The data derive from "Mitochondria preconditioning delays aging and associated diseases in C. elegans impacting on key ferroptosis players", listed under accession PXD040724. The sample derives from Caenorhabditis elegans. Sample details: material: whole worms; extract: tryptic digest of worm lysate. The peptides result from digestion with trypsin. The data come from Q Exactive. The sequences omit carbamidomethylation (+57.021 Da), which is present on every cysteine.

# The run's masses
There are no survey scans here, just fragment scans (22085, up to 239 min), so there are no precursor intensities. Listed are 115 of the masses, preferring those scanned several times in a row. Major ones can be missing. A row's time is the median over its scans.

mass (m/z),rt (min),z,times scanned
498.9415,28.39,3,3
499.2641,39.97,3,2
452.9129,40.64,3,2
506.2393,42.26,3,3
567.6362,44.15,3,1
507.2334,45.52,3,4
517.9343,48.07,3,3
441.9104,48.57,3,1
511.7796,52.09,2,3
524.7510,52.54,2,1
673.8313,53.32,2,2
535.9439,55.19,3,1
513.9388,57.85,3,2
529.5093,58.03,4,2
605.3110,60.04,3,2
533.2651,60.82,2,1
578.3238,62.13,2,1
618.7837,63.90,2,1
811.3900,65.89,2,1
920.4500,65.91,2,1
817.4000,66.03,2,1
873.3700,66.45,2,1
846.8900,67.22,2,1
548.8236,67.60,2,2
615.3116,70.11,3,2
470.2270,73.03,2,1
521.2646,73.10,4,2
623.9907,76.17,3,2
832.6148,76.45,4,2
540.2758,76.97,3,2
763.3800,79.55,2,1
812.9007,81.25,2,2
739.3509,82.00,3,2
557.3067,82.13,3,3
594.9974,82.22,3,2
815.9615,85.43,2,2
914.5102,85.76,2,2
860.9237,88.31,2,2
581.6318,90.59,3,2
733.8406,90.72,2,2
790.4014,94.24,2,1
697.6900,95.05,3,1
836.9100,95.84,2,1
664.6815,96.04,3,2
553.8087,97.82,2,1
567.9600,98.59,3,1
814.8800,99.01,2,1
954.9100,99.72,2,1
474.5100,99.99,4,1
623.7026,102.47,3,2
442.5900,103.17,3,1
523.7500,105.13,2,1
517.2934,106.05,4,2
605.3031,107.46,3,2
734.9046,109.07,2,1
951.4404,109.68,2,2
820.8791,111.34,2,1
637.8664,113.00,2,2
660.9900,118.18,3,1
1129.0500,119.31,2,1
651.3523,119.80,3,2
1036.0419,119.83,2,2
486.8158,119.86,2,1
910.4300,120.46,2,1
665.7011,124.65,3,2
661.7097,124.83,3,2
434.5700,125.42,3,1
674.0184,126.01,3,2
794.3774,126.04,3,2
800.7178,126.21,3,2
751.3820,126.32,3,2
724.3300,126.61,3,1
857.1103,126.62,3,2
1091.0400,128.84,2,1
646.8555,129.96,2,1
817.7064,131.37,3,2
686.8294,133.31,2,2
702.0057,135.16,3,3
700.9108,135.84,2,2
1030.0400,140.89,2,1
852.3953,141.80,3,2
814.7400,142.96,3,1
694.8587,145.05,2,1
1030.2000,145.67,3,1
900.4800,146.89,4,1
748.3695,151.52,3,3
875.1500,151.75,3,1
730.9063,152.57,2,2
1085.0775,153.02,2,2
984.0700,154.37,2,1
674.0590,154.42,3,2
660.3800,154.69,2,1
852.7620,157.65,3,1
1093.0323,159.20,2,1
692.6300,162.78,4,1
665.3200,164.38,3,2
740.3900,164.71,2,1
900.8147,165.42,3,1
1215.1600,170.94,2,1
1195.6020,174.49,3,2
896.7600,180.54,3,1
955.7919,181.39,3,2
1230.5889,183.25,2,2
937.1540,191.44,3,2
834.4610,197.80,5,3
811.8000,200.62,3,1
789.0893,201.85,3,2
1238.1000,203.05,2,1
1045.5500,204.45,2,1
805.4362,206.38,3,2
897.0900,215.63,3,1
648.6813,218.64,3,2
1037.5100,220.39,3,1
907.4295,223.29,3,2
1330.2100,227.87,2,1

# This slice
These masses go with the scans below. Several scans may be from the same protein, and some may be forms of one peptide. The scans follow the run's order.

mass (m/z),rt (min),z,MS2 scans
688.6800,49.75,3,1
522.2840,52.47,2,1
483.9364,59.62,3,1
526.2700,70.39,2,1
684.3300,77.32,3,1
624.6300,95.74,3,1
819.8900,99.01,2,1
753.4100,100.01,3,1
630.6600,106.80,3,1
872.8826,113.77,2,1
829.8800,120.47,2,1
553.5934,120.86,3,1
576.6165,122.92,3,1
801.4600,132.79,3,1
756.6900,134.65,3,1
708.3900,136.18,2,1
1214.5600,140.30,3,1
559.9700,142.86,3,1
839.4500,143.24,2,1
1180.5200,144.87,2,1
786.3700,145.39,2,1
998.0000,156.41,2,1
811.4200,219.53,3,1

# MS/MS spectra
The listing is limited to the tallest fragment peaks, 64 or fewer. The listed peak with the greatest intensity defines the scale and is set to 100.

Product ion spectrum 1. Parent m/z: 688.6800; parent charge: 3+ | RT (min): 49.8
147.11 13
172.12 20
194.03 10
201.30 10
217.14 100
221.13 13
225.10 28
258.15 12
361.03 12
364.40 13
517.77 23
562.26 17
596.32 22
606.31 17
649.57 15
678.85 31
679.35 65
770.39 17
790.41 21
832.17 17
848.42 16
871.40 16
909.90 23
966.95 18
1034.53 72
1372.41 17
Peak labels: y1 +K at 147.11 | y7 at 790.41 | y9 +PF at 1034.53 | y9(2+) at 517.77 | b2 +HS at 225.10 | y2-NH3 at 258.15 | b9-H2O at 848.42
Top candidate: HSPSVVASTYPFTGDNKQK picked at isotope +1
Assignment confidence: 60%
Other contenders: none in contention
Source protein: ATP-citrate synthase (acly-2, P90731), if the peptide is right

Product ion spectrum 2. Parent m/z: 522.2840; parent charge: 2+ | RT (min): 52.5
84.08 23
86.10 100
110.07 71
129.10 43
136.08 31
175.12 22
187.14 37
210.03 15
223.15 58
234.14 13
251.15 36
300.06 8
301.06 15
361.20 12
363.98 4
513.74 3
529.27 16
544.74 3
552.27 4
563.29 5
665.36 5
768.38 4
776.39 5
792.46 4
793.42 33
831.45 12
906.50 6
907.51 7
Peak labels: y1 +R at 175.12 | y4 +FTE at 552.27 | y5 +L at 665.36 | y6 +Q at 793.42 | y7 +L at 906.50 | b2 +HL at 251.15 | y6-NH3 at 776.39 | b3-H2O at 361.20 | a2 at 223.15 | imm(L/I) at 86.10 | imm(H) at 110.07 | y7 13C at 907.51
Top candidate: HLQLFTER
Assignment confidence: 99%
Other contenders: none in contention
Source protein: DNA replication licensing factor mcm-5 (mcm-5, Q21902)

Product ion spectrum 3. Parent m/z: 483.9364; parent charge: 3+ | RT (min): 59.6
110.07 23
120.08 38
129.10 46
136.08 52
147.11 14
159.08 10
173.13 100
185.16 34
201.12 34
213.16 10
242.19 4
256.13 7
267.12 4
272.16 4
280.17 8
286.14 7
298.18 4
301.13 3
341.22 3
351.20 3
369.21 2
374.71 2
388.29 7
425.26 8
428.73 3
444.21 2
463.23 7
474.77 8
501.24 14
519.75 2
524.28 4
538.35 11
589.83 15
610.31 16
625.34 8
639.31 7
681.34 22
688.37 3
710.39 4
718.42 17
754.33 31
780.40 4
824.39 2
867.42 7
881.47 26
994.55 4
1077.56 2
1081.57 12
Peak labels: y1 +K at 147.11 | y3 +IK at 388.29 | y7 at 718.42 | y8 +Y at 881.47 | y9 +I at 994.55 | y10 +S at 1081.57 | y11(2+) +P at 589.83 | y12(2+) +A at 625.34 | b2 +SI at 201.12 | b3 +A at 272.16 | b4 +P at 369.21 | y1-H2O at 129.10 | b4-H2O at 351.20 | a2 at 173.13 | a4 at 341.22 | int(SA) at 159.08 | int(IK) at 242.19 | int(APS) at 256.13 | int(PSI-H2O) at 280.17 | int(PSI) at 298.18 | imm(Y) at 136.08
Top candidate: SIAPSIYGSADIKK
Assignment confidence: 99%
Other contenders: none in contention
Source protein: DNA replication licensing factor mcm-5 (mcm-5, Q21902)

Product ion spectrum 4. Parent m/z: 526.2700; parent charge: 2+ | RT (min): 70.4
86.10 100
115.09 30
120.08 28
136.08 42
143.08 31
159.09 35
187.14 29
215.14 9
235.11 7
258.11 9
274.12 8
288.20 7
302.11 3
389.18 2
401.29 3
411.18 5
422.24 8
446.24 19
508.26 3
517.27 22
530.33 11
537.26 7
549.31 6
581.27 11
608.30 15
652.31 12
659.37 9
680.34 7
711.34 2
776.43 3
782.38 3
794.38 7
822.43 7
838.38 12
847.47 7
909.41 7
Peak labels: y2 +LR at 288.20 | y3 +L at 401.29 | y4 +E at 530.33 | y5 +E at 659.37 | y6 +Y at 822.43 | precursor-H2O(2+) at 517.27 | imm(L/I) at 86.10 | imm(Y) at 136.08
Top candidate: QTYEELLR
Assignment confidence: 90%
Other contenders: none in contention
Source protein: ATP-citrate synthase (acly-2, P90731)

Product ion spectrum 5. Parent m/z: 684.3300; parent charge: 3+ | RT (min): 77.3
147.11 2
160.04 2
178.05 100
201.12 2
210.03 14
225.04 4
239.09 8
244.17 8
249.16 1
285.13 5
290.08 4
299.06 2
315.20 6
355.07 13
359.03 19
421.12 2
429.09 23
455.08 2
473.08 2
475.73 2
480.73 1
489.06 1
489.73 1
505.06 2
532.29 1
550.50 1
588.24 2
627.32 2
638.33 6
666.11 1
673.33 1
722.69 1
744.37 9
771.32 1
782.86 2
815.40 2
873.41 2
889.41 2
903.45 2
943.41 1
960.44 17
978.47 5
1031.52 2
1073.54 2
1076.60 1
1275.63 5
Peak labels: y1 +K at 147.11 | y2 +P at 244.17 | y5 +NWE at 673.33 | y6 +A at 744.37 | y7 +E at 873.41 | y8 +S at 960.44 | y8(2+) at 480.73 | y9 +L at 1073.54 | b2 +FH at 285.13 | b5 +KVD at 627.32 | b7 +ST at 815.40 | b8 +Y at 978.47 | b8(2+) at 489.73 | y8-NH3 at 943.41
Top candidate: FHKVDSTYLSEANWEPK
Assignment confidence: 99%
Other contenders: none in contention
Source protein: PERMeable eggshell (perm-4, O44144)

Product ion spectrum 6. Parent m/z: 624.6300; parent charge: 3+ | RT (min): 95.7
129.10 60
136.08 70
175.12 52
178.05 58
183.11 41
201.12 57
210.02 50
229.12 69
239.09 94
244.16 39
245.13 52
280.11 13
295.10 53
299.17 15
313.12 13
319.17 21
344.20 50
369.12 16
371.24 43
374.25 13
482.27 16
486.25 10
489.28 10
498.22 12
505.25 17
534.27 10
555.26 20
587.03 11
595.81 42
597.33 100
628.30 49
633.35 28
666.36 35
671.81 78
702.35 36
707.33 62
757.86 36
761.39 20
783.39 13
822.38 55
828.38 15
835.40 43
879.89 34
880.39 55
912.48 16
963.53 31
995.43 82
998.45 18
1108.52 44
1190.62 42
Peak labels: y1 +R at 175.12 | y3 +SG at 319.17 | y4 +W at 505.25 | y5 +K at 633.35 | y7 +SD at 835.40 | y8 +C at 995.43 | y8(2+) at 498.22 | y9 +L at 1108.52 | y10(2+) +F at 628.30 | y11(2+) +S at 671.81 | y12(2+) +A at 707.33 | y13(2+) +T at 757.86 | y14(2+) +E at 822.38 | y15(2+) +D at 879.89 | b2 +LD at 229.12 | a2 at 201.12 | y15(2+) 13C at 880.39
Top candidate: LDETASFLCSDKWSGR
Assignment confidence: 90%
Other contenders: none in contention
Source protein: ATP-citrate synthase (acly-2, P90731)

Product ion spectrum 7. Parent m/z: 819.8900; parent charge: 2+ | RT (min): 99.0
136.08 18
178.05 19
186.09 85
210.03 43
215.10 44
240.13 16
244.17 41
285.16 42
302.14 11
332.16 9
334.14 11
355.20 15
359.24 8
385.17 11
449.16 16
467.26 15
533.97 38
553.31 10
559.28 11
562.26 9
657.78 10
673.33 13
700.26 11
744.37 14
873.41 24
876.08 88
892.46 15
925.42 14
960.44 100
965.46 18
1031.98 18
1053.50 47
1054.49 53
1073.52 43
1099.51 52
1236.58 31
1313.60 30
Against scan 5, this peptide measures about 412.20 Da lighter. Recurring here: that scan's y2, y5, y6, y7, y8 and y9.
Peak labels: y2 +PK at 244.17 | y4 +WE at 559.28 | y5 +N at 673.33 | y6 +A at 744.37 | y7 +E at 873.41 | y8 +S at 960.44 | y9 +L at 1073.52 | y10 +Y at 1236.58 | b2 +VD at 215.10 | b3 +S at 302.14 | y3-H2O at 355.20 | b4-H2O at 385.17 | imm(Y) at 136.08
Top candidate: VDSTYLSEANWEPK
Assignment confidence: 99%
Other contenders: none in contention
Source protein: PERMeable eggshell (perm-4, O44144)

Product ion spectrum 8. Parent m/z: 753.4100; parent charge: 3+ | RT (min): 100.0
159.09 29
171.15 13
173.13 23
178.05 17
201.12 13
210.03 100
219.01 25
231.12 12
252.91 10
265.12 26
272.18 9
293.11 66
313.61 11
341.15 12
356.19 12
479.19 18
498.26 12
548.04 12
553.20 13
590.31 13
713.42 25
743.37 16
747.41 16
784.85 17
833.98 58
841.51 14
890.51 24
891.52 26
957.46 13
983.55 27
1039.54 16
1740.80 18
Peak labels: y6 at 713.42 | y7 +K at 841.51 | y15(2+) at 833.98 | y16(2+) +L at 890.51 | y17(2+) +W at 983.55 | b2 +YE at 293.11 | b3 +W at 479.19 | a2 at 265.12 | precursor-H2O(3+) at 747.41 | imm(W) at 159.09
Top candidate: YEWLAQDNKGVIKPDQLIK
Assignment confidence: 90%
Other contenders: none in contention
Source protein: ATP-citrate synthase (acly-2, P90731)

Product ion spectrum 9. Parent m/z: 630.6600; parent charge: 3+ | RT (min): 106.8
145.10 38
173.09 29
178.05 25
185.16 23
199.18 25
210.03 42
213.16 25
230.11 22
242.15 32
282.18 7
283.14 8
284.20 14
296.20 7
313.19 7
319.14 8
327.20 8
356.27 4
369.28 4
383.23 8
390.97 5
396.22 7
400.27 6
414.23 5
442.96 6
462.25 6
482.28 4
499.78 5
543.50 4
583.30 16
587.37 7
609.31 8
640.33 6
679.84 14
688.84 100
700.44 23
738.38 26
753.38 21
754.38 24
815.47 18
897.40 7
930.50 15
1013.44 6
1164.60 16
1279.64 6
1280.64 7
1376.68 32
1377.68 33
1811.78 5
Peak labels: y6 at 700.44 | y7 +D at 815.47 | y8 +D at 930.50 | y10 +SF at 1164.60 | y12 +PD at 1376.68 | y12(2+) at 688.84 | y13(2+) +V at 738.38 | b2 +TA at 173.09 | b3 +G at 230.11 | b5 +AL at 414.23 | y12-H2O(2+) at 679.84 | b4-H2O at 283.14 | b5-H2O at 396.22 | a2 at 145.10 | int(LV-CO) at 185.16 | int(LV) at 213.16 | int(GAL) at 242.15 | int(ALV) at 284.20 | int(AGAL) at 313.19 | y12 13C at 1377.68
Top candidate: TAGALVPDSFDDLGNKIR picked at isotope +1
Assignment confidence: 99%
Other contenders: none in contention
Source protein: ATP-citrate synthase (acly-2, P90731)

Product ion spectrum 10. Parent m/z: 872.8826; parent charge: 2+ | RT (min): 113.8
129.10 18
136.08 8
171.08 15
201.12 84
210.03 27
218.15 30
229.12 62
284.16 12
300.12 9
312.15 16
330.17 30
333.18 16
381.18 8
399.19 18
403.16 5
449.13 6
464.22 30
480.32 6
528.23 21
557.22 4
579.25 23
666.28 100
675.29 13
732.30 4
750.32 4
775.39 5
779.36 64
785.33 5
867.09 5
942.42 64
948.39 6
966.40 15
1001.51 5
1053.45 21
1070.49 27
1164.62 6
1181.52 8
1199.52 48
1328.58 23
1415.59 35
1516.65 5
Peak labels: y2 +AK at 218.15 | y3 +D at 333.18 | y4 +M at 464.22 | y5 +D at 579.25 | y6 +S at 666.28 | y7 +I at 779.36 | y8 +Y at 942.42 | y9 +Q at 1070.49 | y10 +E at 1199.52 | y11 +E at 1328.58 | y12 +S at 1415.59 | y13 +T at 1516.65 | b2 +DL at 229.12 | b3 +T at 330.17 | b6 +SEE at 675.29 | b8 +QY at 966.40 | y1-H2O at 129.10 | y7-H2O(2+) at 381.18 | y9-NH3 at 1053.45 | y10-H2O at 1181.52 | y13-NH3(2+) at 750.32 | b3-H2O at 312.15 | b4-H2O at 399.19 | b5-H2O at 528.23 | b7-H2O at 785.33 | b8-H2O at 948.39 | a2 at 201.12 | int(SDMD) at 449.13 | imm(Y) at 136.08
Top candidate: DLTSEEQYISDMDAK
Assignment confidence: 99%
Other contenders: none in contention
Source protein: ATP-citrate synthase (acly-2, P90731)

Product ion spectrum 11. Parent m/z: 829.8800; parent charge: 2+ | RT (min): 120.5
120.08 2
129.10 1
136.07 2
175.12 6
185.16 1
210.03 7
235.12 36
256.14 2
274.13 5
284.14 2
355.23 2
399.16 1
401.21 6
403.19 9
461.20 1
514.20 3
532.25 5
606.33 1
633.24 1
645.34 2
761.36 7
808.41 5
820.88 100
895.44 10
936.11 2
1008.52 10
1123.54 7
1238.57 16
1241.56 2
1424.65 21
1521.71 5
Peak labels: y1 +R at 175.12 | y3 +PE at 401.21 | y4 +M at 532.25 | y5 +I at 645.34 | y6 +Y at 808.41 | y7 +S at 895.44 | y8 +I at 1008.52 | y9 +D at 1123.54 | y10 +D at 1238.57 | y11 +W at 1424.65 | y12 +P at 1521.71 | y12(2+) at 761.36 | b2 +HP at 235.12 | b3-H2O at 403.19 | b5-H2O at 633.24 | precursor-H2O(2+) at 820.88 | int(PW-CO) at 256.14 | int(PW) at 284.14 | int(PWDD) at 514.20 | imm(Y) at 136.07
Top candidate: HPWDDISYIMPER
Assignment confidence: 90%
Other contenders: none in contention
Source protein: ATP-citrate synthase (acly-2, P90731)

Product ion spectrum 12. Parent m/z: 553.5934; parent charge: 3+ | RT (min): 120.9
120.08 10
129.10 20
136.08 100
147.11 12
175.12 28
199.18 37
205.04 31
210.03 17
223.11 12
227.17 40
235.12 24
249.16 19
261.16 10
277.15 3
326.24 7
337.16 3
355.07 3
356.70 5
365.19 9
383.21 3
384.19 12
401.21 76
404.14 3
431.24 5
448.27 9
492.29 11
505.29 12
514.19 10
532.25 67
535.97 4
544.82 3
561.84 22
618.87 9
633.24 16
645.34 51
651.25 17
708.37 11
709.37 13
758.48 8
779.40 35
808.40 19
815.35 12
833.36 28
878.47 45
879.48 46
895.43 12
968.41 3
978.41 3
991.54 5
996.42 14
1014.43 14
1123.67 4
Same neutral mass as scan 11, at another charge and at about the same time. Shared peaks include that scan's b2, y1, y3, y4, y5, y6 and y7.
Peak labels: y1 +R at 175.12 | y3 +PE at 401.21 | y4 +M at 532.25 | y5 +I at 645.34 | y6 +Y at 808.40 | y7 +S at 895.43 | b2 +HP at 235.12 | b5 +WDD at 651.25 | b8 +ISY at 1014.43 | y3-H2O at 383.21 | y3-NH3 at 384.19 | b5-H2O at 633.24 | b7-H2O at 833.36 | b8-H2O at 996.42 | int(YI-CO) at 249.16 | int(YI) at 277.15 | int(PWDD) at 514.19 | imm(Y) at 136.08
Top candidate: HPWDDISYIMPER
Assignment confidence: 99%
Other contenders: none in contention
Source protein: ATP-citrate synthase (acly-2, P90731)
Probable second peptide in the scan: ILVATDLFGR, charge 2, m/z 552.82; its peaks: b2 at 227.17 | b3 at 326.24 | y4 at 492.29 | y6 at 708.37 | y7 at 779.40 | y8 at 878.47

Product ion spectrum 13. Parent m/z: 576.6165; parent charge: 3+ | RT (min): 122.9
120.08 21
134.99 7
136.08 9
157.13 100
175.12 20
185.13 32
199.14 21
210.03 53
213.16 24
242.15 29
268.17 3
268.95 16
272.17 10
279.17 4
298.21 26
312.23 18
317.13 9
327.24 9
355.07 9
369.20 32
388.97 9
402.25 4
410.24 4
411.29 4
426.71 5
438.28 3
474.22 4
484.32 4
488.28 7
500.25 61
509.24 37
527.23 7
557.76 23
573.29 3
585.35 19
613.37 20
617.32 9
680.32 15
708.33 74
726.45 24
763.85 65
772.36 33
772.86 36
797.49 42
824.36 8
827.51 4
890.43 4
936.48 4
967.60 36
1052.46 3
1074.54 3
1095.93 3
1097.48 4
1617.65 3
Peak labels: y1 +R at 175.12 | y5(2+) at 369.20 | y6(2+) +D at 426.71 | y7(2+) +F at 500.25 | y8(2+) +D at 557.76 | y11(2+) +GML at 708.33 | y12(2+) +Q at 772.36 | b2 +AI at 185.13 | y3-NH3 at 474.22 | y4-NH3 at 573.29 | y8-NH3 at 1097.48 | y12-NH3(2+) at 763.85 | a2 at 157.13 | int(IQ) at 242.15 | int(QGM) at 317.13 | int(FDFV) at 509.24 | imm(F) at 120.08 | y12(2+) 13C at 772.86
Top candidate: AIQGMLDFDFVCRR
Assignment confidence: 99%
Other contenders: none in contention
Source protein: ATP-citrate synthase (acly-2, P90731)

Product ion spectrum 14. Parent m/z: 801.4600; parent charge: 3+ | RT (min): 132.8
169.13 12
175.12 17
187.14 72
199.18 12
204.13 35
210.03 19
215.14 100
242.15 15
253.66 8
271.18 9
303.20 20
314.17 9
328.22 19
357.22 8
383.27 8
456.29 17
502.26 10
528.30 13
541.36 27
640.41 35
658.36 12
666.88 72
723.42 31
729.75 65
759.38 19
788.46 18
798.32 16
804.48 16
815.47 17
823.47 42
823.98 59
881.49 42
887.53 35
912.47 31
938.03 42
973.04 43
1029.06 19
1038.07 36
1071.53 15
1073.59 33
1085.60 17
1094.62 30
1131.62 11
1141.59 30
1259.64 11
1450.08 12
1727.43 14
Peak labels: no assignments
Top candidate: no confident match

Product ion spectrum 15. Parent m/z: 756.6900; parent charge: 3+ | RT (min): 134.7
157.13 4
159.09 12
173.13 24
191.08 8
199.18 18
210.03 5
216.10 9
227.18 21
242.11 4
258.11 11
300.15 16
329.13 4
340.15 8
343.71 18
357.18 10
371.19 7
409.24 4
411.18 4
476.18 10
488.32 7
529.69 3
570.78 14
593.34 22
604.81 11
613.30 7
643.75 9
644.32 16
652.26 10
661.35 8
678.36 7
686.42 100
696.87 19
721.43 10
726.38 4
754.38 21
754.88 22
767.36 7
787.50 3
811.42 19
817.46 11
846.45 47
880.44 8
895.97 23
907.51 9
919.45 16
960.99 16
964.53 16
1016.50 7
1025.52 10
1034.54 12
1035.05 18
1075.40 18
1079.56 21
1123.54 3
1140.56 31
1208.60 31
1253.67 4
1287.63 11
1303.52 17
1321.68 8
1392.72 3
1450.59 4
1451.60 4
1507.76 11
Peak labels: y4 at 488.32 | y6 +PT at 686.42 | y6(2+) at 343.71 | y7 +M at 817.46 | y7(2+) at 409.24 | y8 +F at 964.53 | y9 +D at 1079.56 | b9 at 1075.40 | b11 +ID at 1303.52 | b11(2+) at 652.26 | b12 +F at 1450.59 | b9-NH3(2+) at 529.69 | b11-NH3(2+) at 643.75 | imm(W) at 159.09 | b12 13C at 1451.60
Top candidate: WDESRGDDNIDFMPTILSR picked at isotope +1
Assignment confidence: 90%
Other contenders: none in contention
Source protein: DNA replication licensing factor mcm-5 (mcm-5, Q21902)

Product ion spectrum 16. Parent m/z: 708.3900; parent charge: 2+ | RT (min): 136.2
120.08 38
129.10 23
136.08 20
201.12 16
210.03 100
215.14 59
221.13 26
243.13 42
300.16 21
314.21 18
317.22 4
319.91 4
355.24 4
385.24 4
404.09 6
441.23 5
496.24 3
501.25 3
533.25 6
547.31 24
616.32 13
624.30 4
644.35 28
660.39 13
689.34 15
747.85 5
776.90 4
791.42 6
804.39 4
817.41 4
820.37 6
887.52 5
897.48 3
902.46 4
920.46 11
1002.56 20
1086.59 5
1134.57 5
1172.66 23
Peak labels: y5 at 547.31 | y6 +P at 644.35 | y7 +F at 791.42 | y8 +E at 920.46 | y10 +TL at 1134.57 | y11(2+) +P at 616.32 | y8-H2O at 902.46 | int(PTLE) at 441.23 | imm(F) at 120.08
Top candidate: IAPTLEFPAPFGR
Assignment confidence: 90%
Other contenders: none in contention
Source protein: ATP-citrate synthase (acly-2, P90731)
Probable second peptide in the scan: IEGLDNLITEVAK, charge 2, m/z 707.89; its peaks: b2 at 243.13 | b3 at 300.16 | y3 at 317.22 | y6 at 660.39 | y8 at 887.52

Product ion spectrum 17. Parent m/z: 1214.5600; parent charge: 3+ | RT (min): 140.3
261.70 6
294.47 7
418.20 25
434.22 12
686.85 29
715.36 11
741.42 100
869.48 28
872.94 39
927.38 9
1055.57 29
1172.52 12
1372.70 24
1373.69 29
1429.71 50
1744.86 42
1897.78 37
Peak labels: y3 +QDR at 418.20 | y6 +PLI at 741.42 | y7 +Q at 869.48 | y8 +W at 1055.57 | y11 +PGY at 1372.70 | y11(2+) at 686.85 | y12 +G at 1429.71 | y12(2+) at 715.36 | y15 +PAF at 1744.86 | y15(2+) at 872.94 | b4 at 434.22 | b12 at 1172.52 | b20 at 1897.78
Top candidate: YGGRPSYGGGGYGNGGGYGYPAFGPGYWQPLIQDR
Assignment confidence: 90%
Other contenders: none in contention
Source protein: PERMeable eggshell (perm-4, O44144)

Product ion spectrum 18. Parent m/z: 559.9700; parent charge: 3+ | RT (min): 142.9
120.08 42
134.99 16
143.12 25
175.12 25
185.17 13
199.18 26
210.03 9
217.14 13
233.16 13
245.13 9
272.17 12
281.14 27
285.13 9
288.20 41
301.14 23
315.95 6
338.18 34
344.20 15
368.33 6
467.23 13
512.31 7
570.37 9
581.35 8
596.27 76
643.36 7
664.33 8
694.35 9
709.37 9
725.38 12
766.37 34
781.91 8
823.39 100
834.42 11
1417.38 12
Peak labels: y1 +R at 175.12 | y2 +Y at 338.18 | y3 +E at 467.23 | y4 +E at 596.27 | y6 +GI at 766.37 | y7 +G at 823.39 | b2 +MI at 245.13 | b3 +V at 344.20 | b5 +LL at 570.37 | a2 at 217.14
Top candidate: MIVLLGEVGGIEEYR
Assignment confidence: 99%
Other contenders: none in contention
Source protein: ATP-citrate synthase (acly-2, P90731)

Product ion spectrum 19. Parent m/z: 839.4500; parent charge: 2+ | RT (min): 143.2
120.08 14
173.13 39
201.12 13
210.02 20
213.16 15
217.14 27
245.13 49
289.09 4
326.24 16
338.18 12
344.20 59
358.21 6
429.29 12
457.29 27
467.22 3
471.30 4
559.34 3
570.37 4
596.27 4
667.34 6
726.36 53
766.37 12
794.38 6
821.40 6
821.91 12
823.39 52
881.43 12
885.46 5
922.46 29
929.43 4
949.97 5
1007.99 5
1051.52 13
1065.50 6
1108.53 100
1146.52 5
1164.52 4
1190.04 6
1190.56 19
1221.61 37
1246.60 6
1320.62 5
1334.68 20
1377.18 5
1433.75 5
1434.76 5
The same neutral mass as scan 18, at another charge and at about the same time. The peaks in common include scan 18's b2, b3, b5, y2, y3, y4, y6 and y7.
Peak labels: y2 +YR at 338.18 | y3 +E at 467.22 | y4 +E at 596.27 | y6 +GI at 766.37 | y7 +G at 823.39 | y8 +V at 922.46 | y10 +GE at 1108.53 | y11 +L at 1221.61 | b2 +MI at 245.13 | b3 +V at 344.20 | b4 +L at 457.29 | b5 +L at 570.37 | a2 at 217.14 | a4 at 429.29 | int(IV) at 213.16 | int(IVL) at 326.24
Top candidate: MIVLLGEVGGIEEYR
Assignment confidence: 99%
Other contenders: none in contention
Source protein: ATP-citrate synthase (acly-2, P90731)

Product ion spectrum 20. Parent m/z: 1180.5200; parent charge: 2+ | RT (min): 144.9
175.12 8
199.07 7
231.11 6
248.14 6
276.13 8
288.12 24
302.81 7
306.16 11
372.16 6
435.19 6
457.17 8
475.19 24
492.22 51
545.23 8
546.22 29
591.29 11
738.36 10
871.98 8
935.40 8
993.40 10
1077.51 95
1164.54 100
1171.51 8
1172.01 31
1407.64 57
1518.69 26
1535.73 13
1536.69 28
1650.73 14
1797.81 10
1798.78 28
Peak labels: y1 +R at 175.12 | y2 +M at 306.16 | y4 +GE at 492.22 | y5 +V at 591.29 | y6 +F at 738.36 | y9 +PNQ at 1077.51 | y10 +S at 1164.54 | y12 +GW at 1407.64 | y14 +DQ at 1650.73 | y15 +F at 1797.81 | b2 +QF at 276.13 | y13-NH3 at 1518.69 | b4-NH3 at 475.19 | b5-H2O at 545.23 | b5-NH3 at 546.22 | b8-H2O at 935.40 | a2 at 248.14 | precursor-H2O(2+) at 1171.51 | precursor-NH3(2+) at 1172.01 | int(SEA) at 288.12
Top candidate: QFSEAFDQGWSPNQFVGEMR
Assignment confidence: 99%
Other contenders: none in contention
Source protein: ATP-citrate synthase (acly-2, P90731)

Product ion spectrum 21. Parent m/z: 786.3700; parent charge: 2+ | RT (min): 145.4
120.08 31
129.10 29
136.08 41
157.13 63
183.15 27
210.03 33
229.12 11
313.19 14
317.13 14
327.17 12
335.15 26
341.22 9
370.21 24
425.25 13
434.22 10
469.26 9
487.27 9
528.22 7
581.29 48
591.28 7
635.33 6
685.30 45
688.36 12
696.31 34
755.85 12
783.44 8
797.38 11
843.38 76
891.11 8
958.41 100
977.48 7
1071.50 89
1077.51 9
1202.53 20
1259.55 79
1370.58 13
Peak labels: y2 +CR at 335.15 | y3 +V at 434.22 | y4 +F at 581.29 | y5 +D at 696.31 | y6 +F at 843.38 | y7 +D at 958.41 | y8 +L at 1071.50 | y9 +M at 1202.53 | y10 +G at 1259.55 | b3 +AIQ at 313.19 | b4 +G at 370.21 | y11-NH3 at 1370.58 | y11-H2O(2+) at 685.30 | a2 at 157.13 | int(LD) at 229.12 | int(QGM) at 317.13 | imm(F) at 120.08
Top candidate: AIQGMLDFDFVCR
Assignment confidence: 99%
Other contenders: none in contention
Source protein: ATP-citrate synthase (acly-2, P90731)

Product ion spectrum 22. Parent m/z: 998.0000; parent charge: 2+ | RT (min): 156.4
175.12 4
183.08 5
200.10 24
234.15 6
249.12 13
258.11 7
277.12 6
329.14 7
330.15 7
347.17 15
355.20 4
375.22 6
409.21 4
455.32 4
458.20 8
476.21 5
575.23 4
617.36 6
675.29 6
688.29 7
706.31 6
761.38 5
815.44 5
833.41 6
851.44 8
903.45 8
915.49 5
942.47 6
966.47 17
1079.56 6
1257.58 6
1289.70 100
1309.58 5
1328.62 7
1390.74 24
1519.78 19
Peak labels: y3 +VEK at 375.22 | y5 +LE at 617.36 | y7 +YA at 851.44 | y8 +D at 966.47 | y9 +L at 1079.56 | y11 +PL at 1289.70 | y12 +T at 1390.74 | y13 +E at 1519.78 | b2 +EF at 277.12 | b4 +AQ at 476.21 | b6 +ET at 706.31 | b3-H2O at 330.15 | b4-H2O at 458.20 | b6-H2O at 688.29 | a2 at 249.12 | int(AQ) at 200.10 | int(QE) at 258.11 | int(AQE) at 329.14 | int(FAQ) at 347.17
Top candidate: EFAQETPLLDYALEVEK
Assignment confidence: 99%
Other contenders: none in contention
Source protein: ATP-citrate synthase (acly-2, P90731)

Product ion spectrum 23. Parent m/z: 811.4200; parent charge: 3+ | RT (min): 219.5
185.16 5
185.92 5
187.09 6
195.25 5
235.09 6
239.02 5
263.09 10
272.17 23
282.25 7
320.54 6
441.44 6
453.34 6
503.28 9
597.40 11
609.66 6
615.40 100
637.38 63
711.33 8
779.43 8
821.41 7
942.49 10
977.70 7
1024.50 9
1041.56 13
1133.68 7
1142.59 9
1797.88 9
Peak labels: y5 at 503.28 | y7 +YI at 779.43 | y8 +Y at 942.49 | y9 +V at 1041.56 | b2 +MM at 263.09 | a2 at 235.09
Top candidate: MMVMAPLFGIAQTVYYIGVAEK
Assignment confidence: 90%
Other contenders: none in contention
Source protein: Mitochondrial glutamate carrier 1 (slc-25a18.1, Q93540)

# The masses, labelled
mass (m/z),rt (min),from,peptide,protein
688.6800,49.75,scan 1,HSPSVVASTYPFTGDNKQK picked at isotope +1 (uncertain),"acly-2, if the peptide is right"
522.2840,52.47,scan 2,HLQLFTER,mcm-5
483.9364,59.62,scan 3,SIAPSIYGSADIKK,mcm-5
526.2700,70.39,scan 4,QTYEELLR,acly-2
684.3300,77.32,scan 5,FHKVDSTYLSEANWEPK,perm-4
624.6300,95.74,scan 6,LDETASFLCSDKWSGR,acly-2
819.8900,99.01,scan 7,VDSTYLSEANWEPK,perm-4
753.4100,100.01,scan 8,YEWLAQDNKGVIKPDQLIK,acly-2
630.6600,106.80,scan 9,TAGALVPDSFDDLGNKIR picked at isotope +1,acly-2
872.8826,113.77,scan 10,DLTSEEQYISDMDAK,acly-2
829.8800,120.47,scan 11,HPWDDISYIMPER,acly-2
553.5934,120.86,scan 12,HPWDDISYIMPER,acly-2
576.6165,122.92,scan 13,AIQGMLDFDFVCRR,acly-2
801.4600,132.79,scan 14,no label,-
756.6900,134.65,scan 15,WDESRGDDNIDFMPTILSR picked at isotope +1,mcm-5
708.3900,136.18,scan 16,IAPTLEFPAPFGR,acly-2
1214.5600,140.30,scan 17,YGGRPSYGGGGYGNGGGYGYPAFGPGYWQPLIQDR,perm-4
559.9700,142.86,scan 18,MIVLLGEVGGIEEYR,acly-2
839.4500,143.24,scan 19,MIVLLGEVGGIEEYR,acly-2
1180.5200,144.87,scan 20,QFSEAFDQGWSPNQFVGEMR,acly-2
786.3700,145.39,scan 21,AIQGMLDFDFVCR,acly-2
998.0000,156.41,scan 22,EFAQETPLLDYALEVEK,acly-2
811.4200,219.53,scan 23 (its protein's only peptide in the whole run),MMVMAPLFGIAQTVYYIGVAEK,slc-25a18.1 (rests on one peptide)

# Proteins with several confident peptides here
- Scans 2, 3 and 15: 3 peptides of DNA replication licensing factor mcm-5 (mcm-5, Q21902). These scans cover residues 245-252, 337-350 and 494-512 of its 759 residues.
- Scans 4, 6, 8, 9, 10, 11, 12, 13, 16, 18, 19, 20, 21 and 22: 12 peptides of ATP-citrate synthase (acly-2, P90731). These scans cover residues 46-64, 222-237, 243-270, 504-517, 708-722, 777-802, 941-960, 995-1011 and 1085-1097 of its 1099 residues. Scan 1 may belong here too.
- Scans 5, 7 and 17: 3 peptides of PERMeable eggshell (perm-4, O44144). These scans cover residues 35-69 and 186-202 of its 331 residues.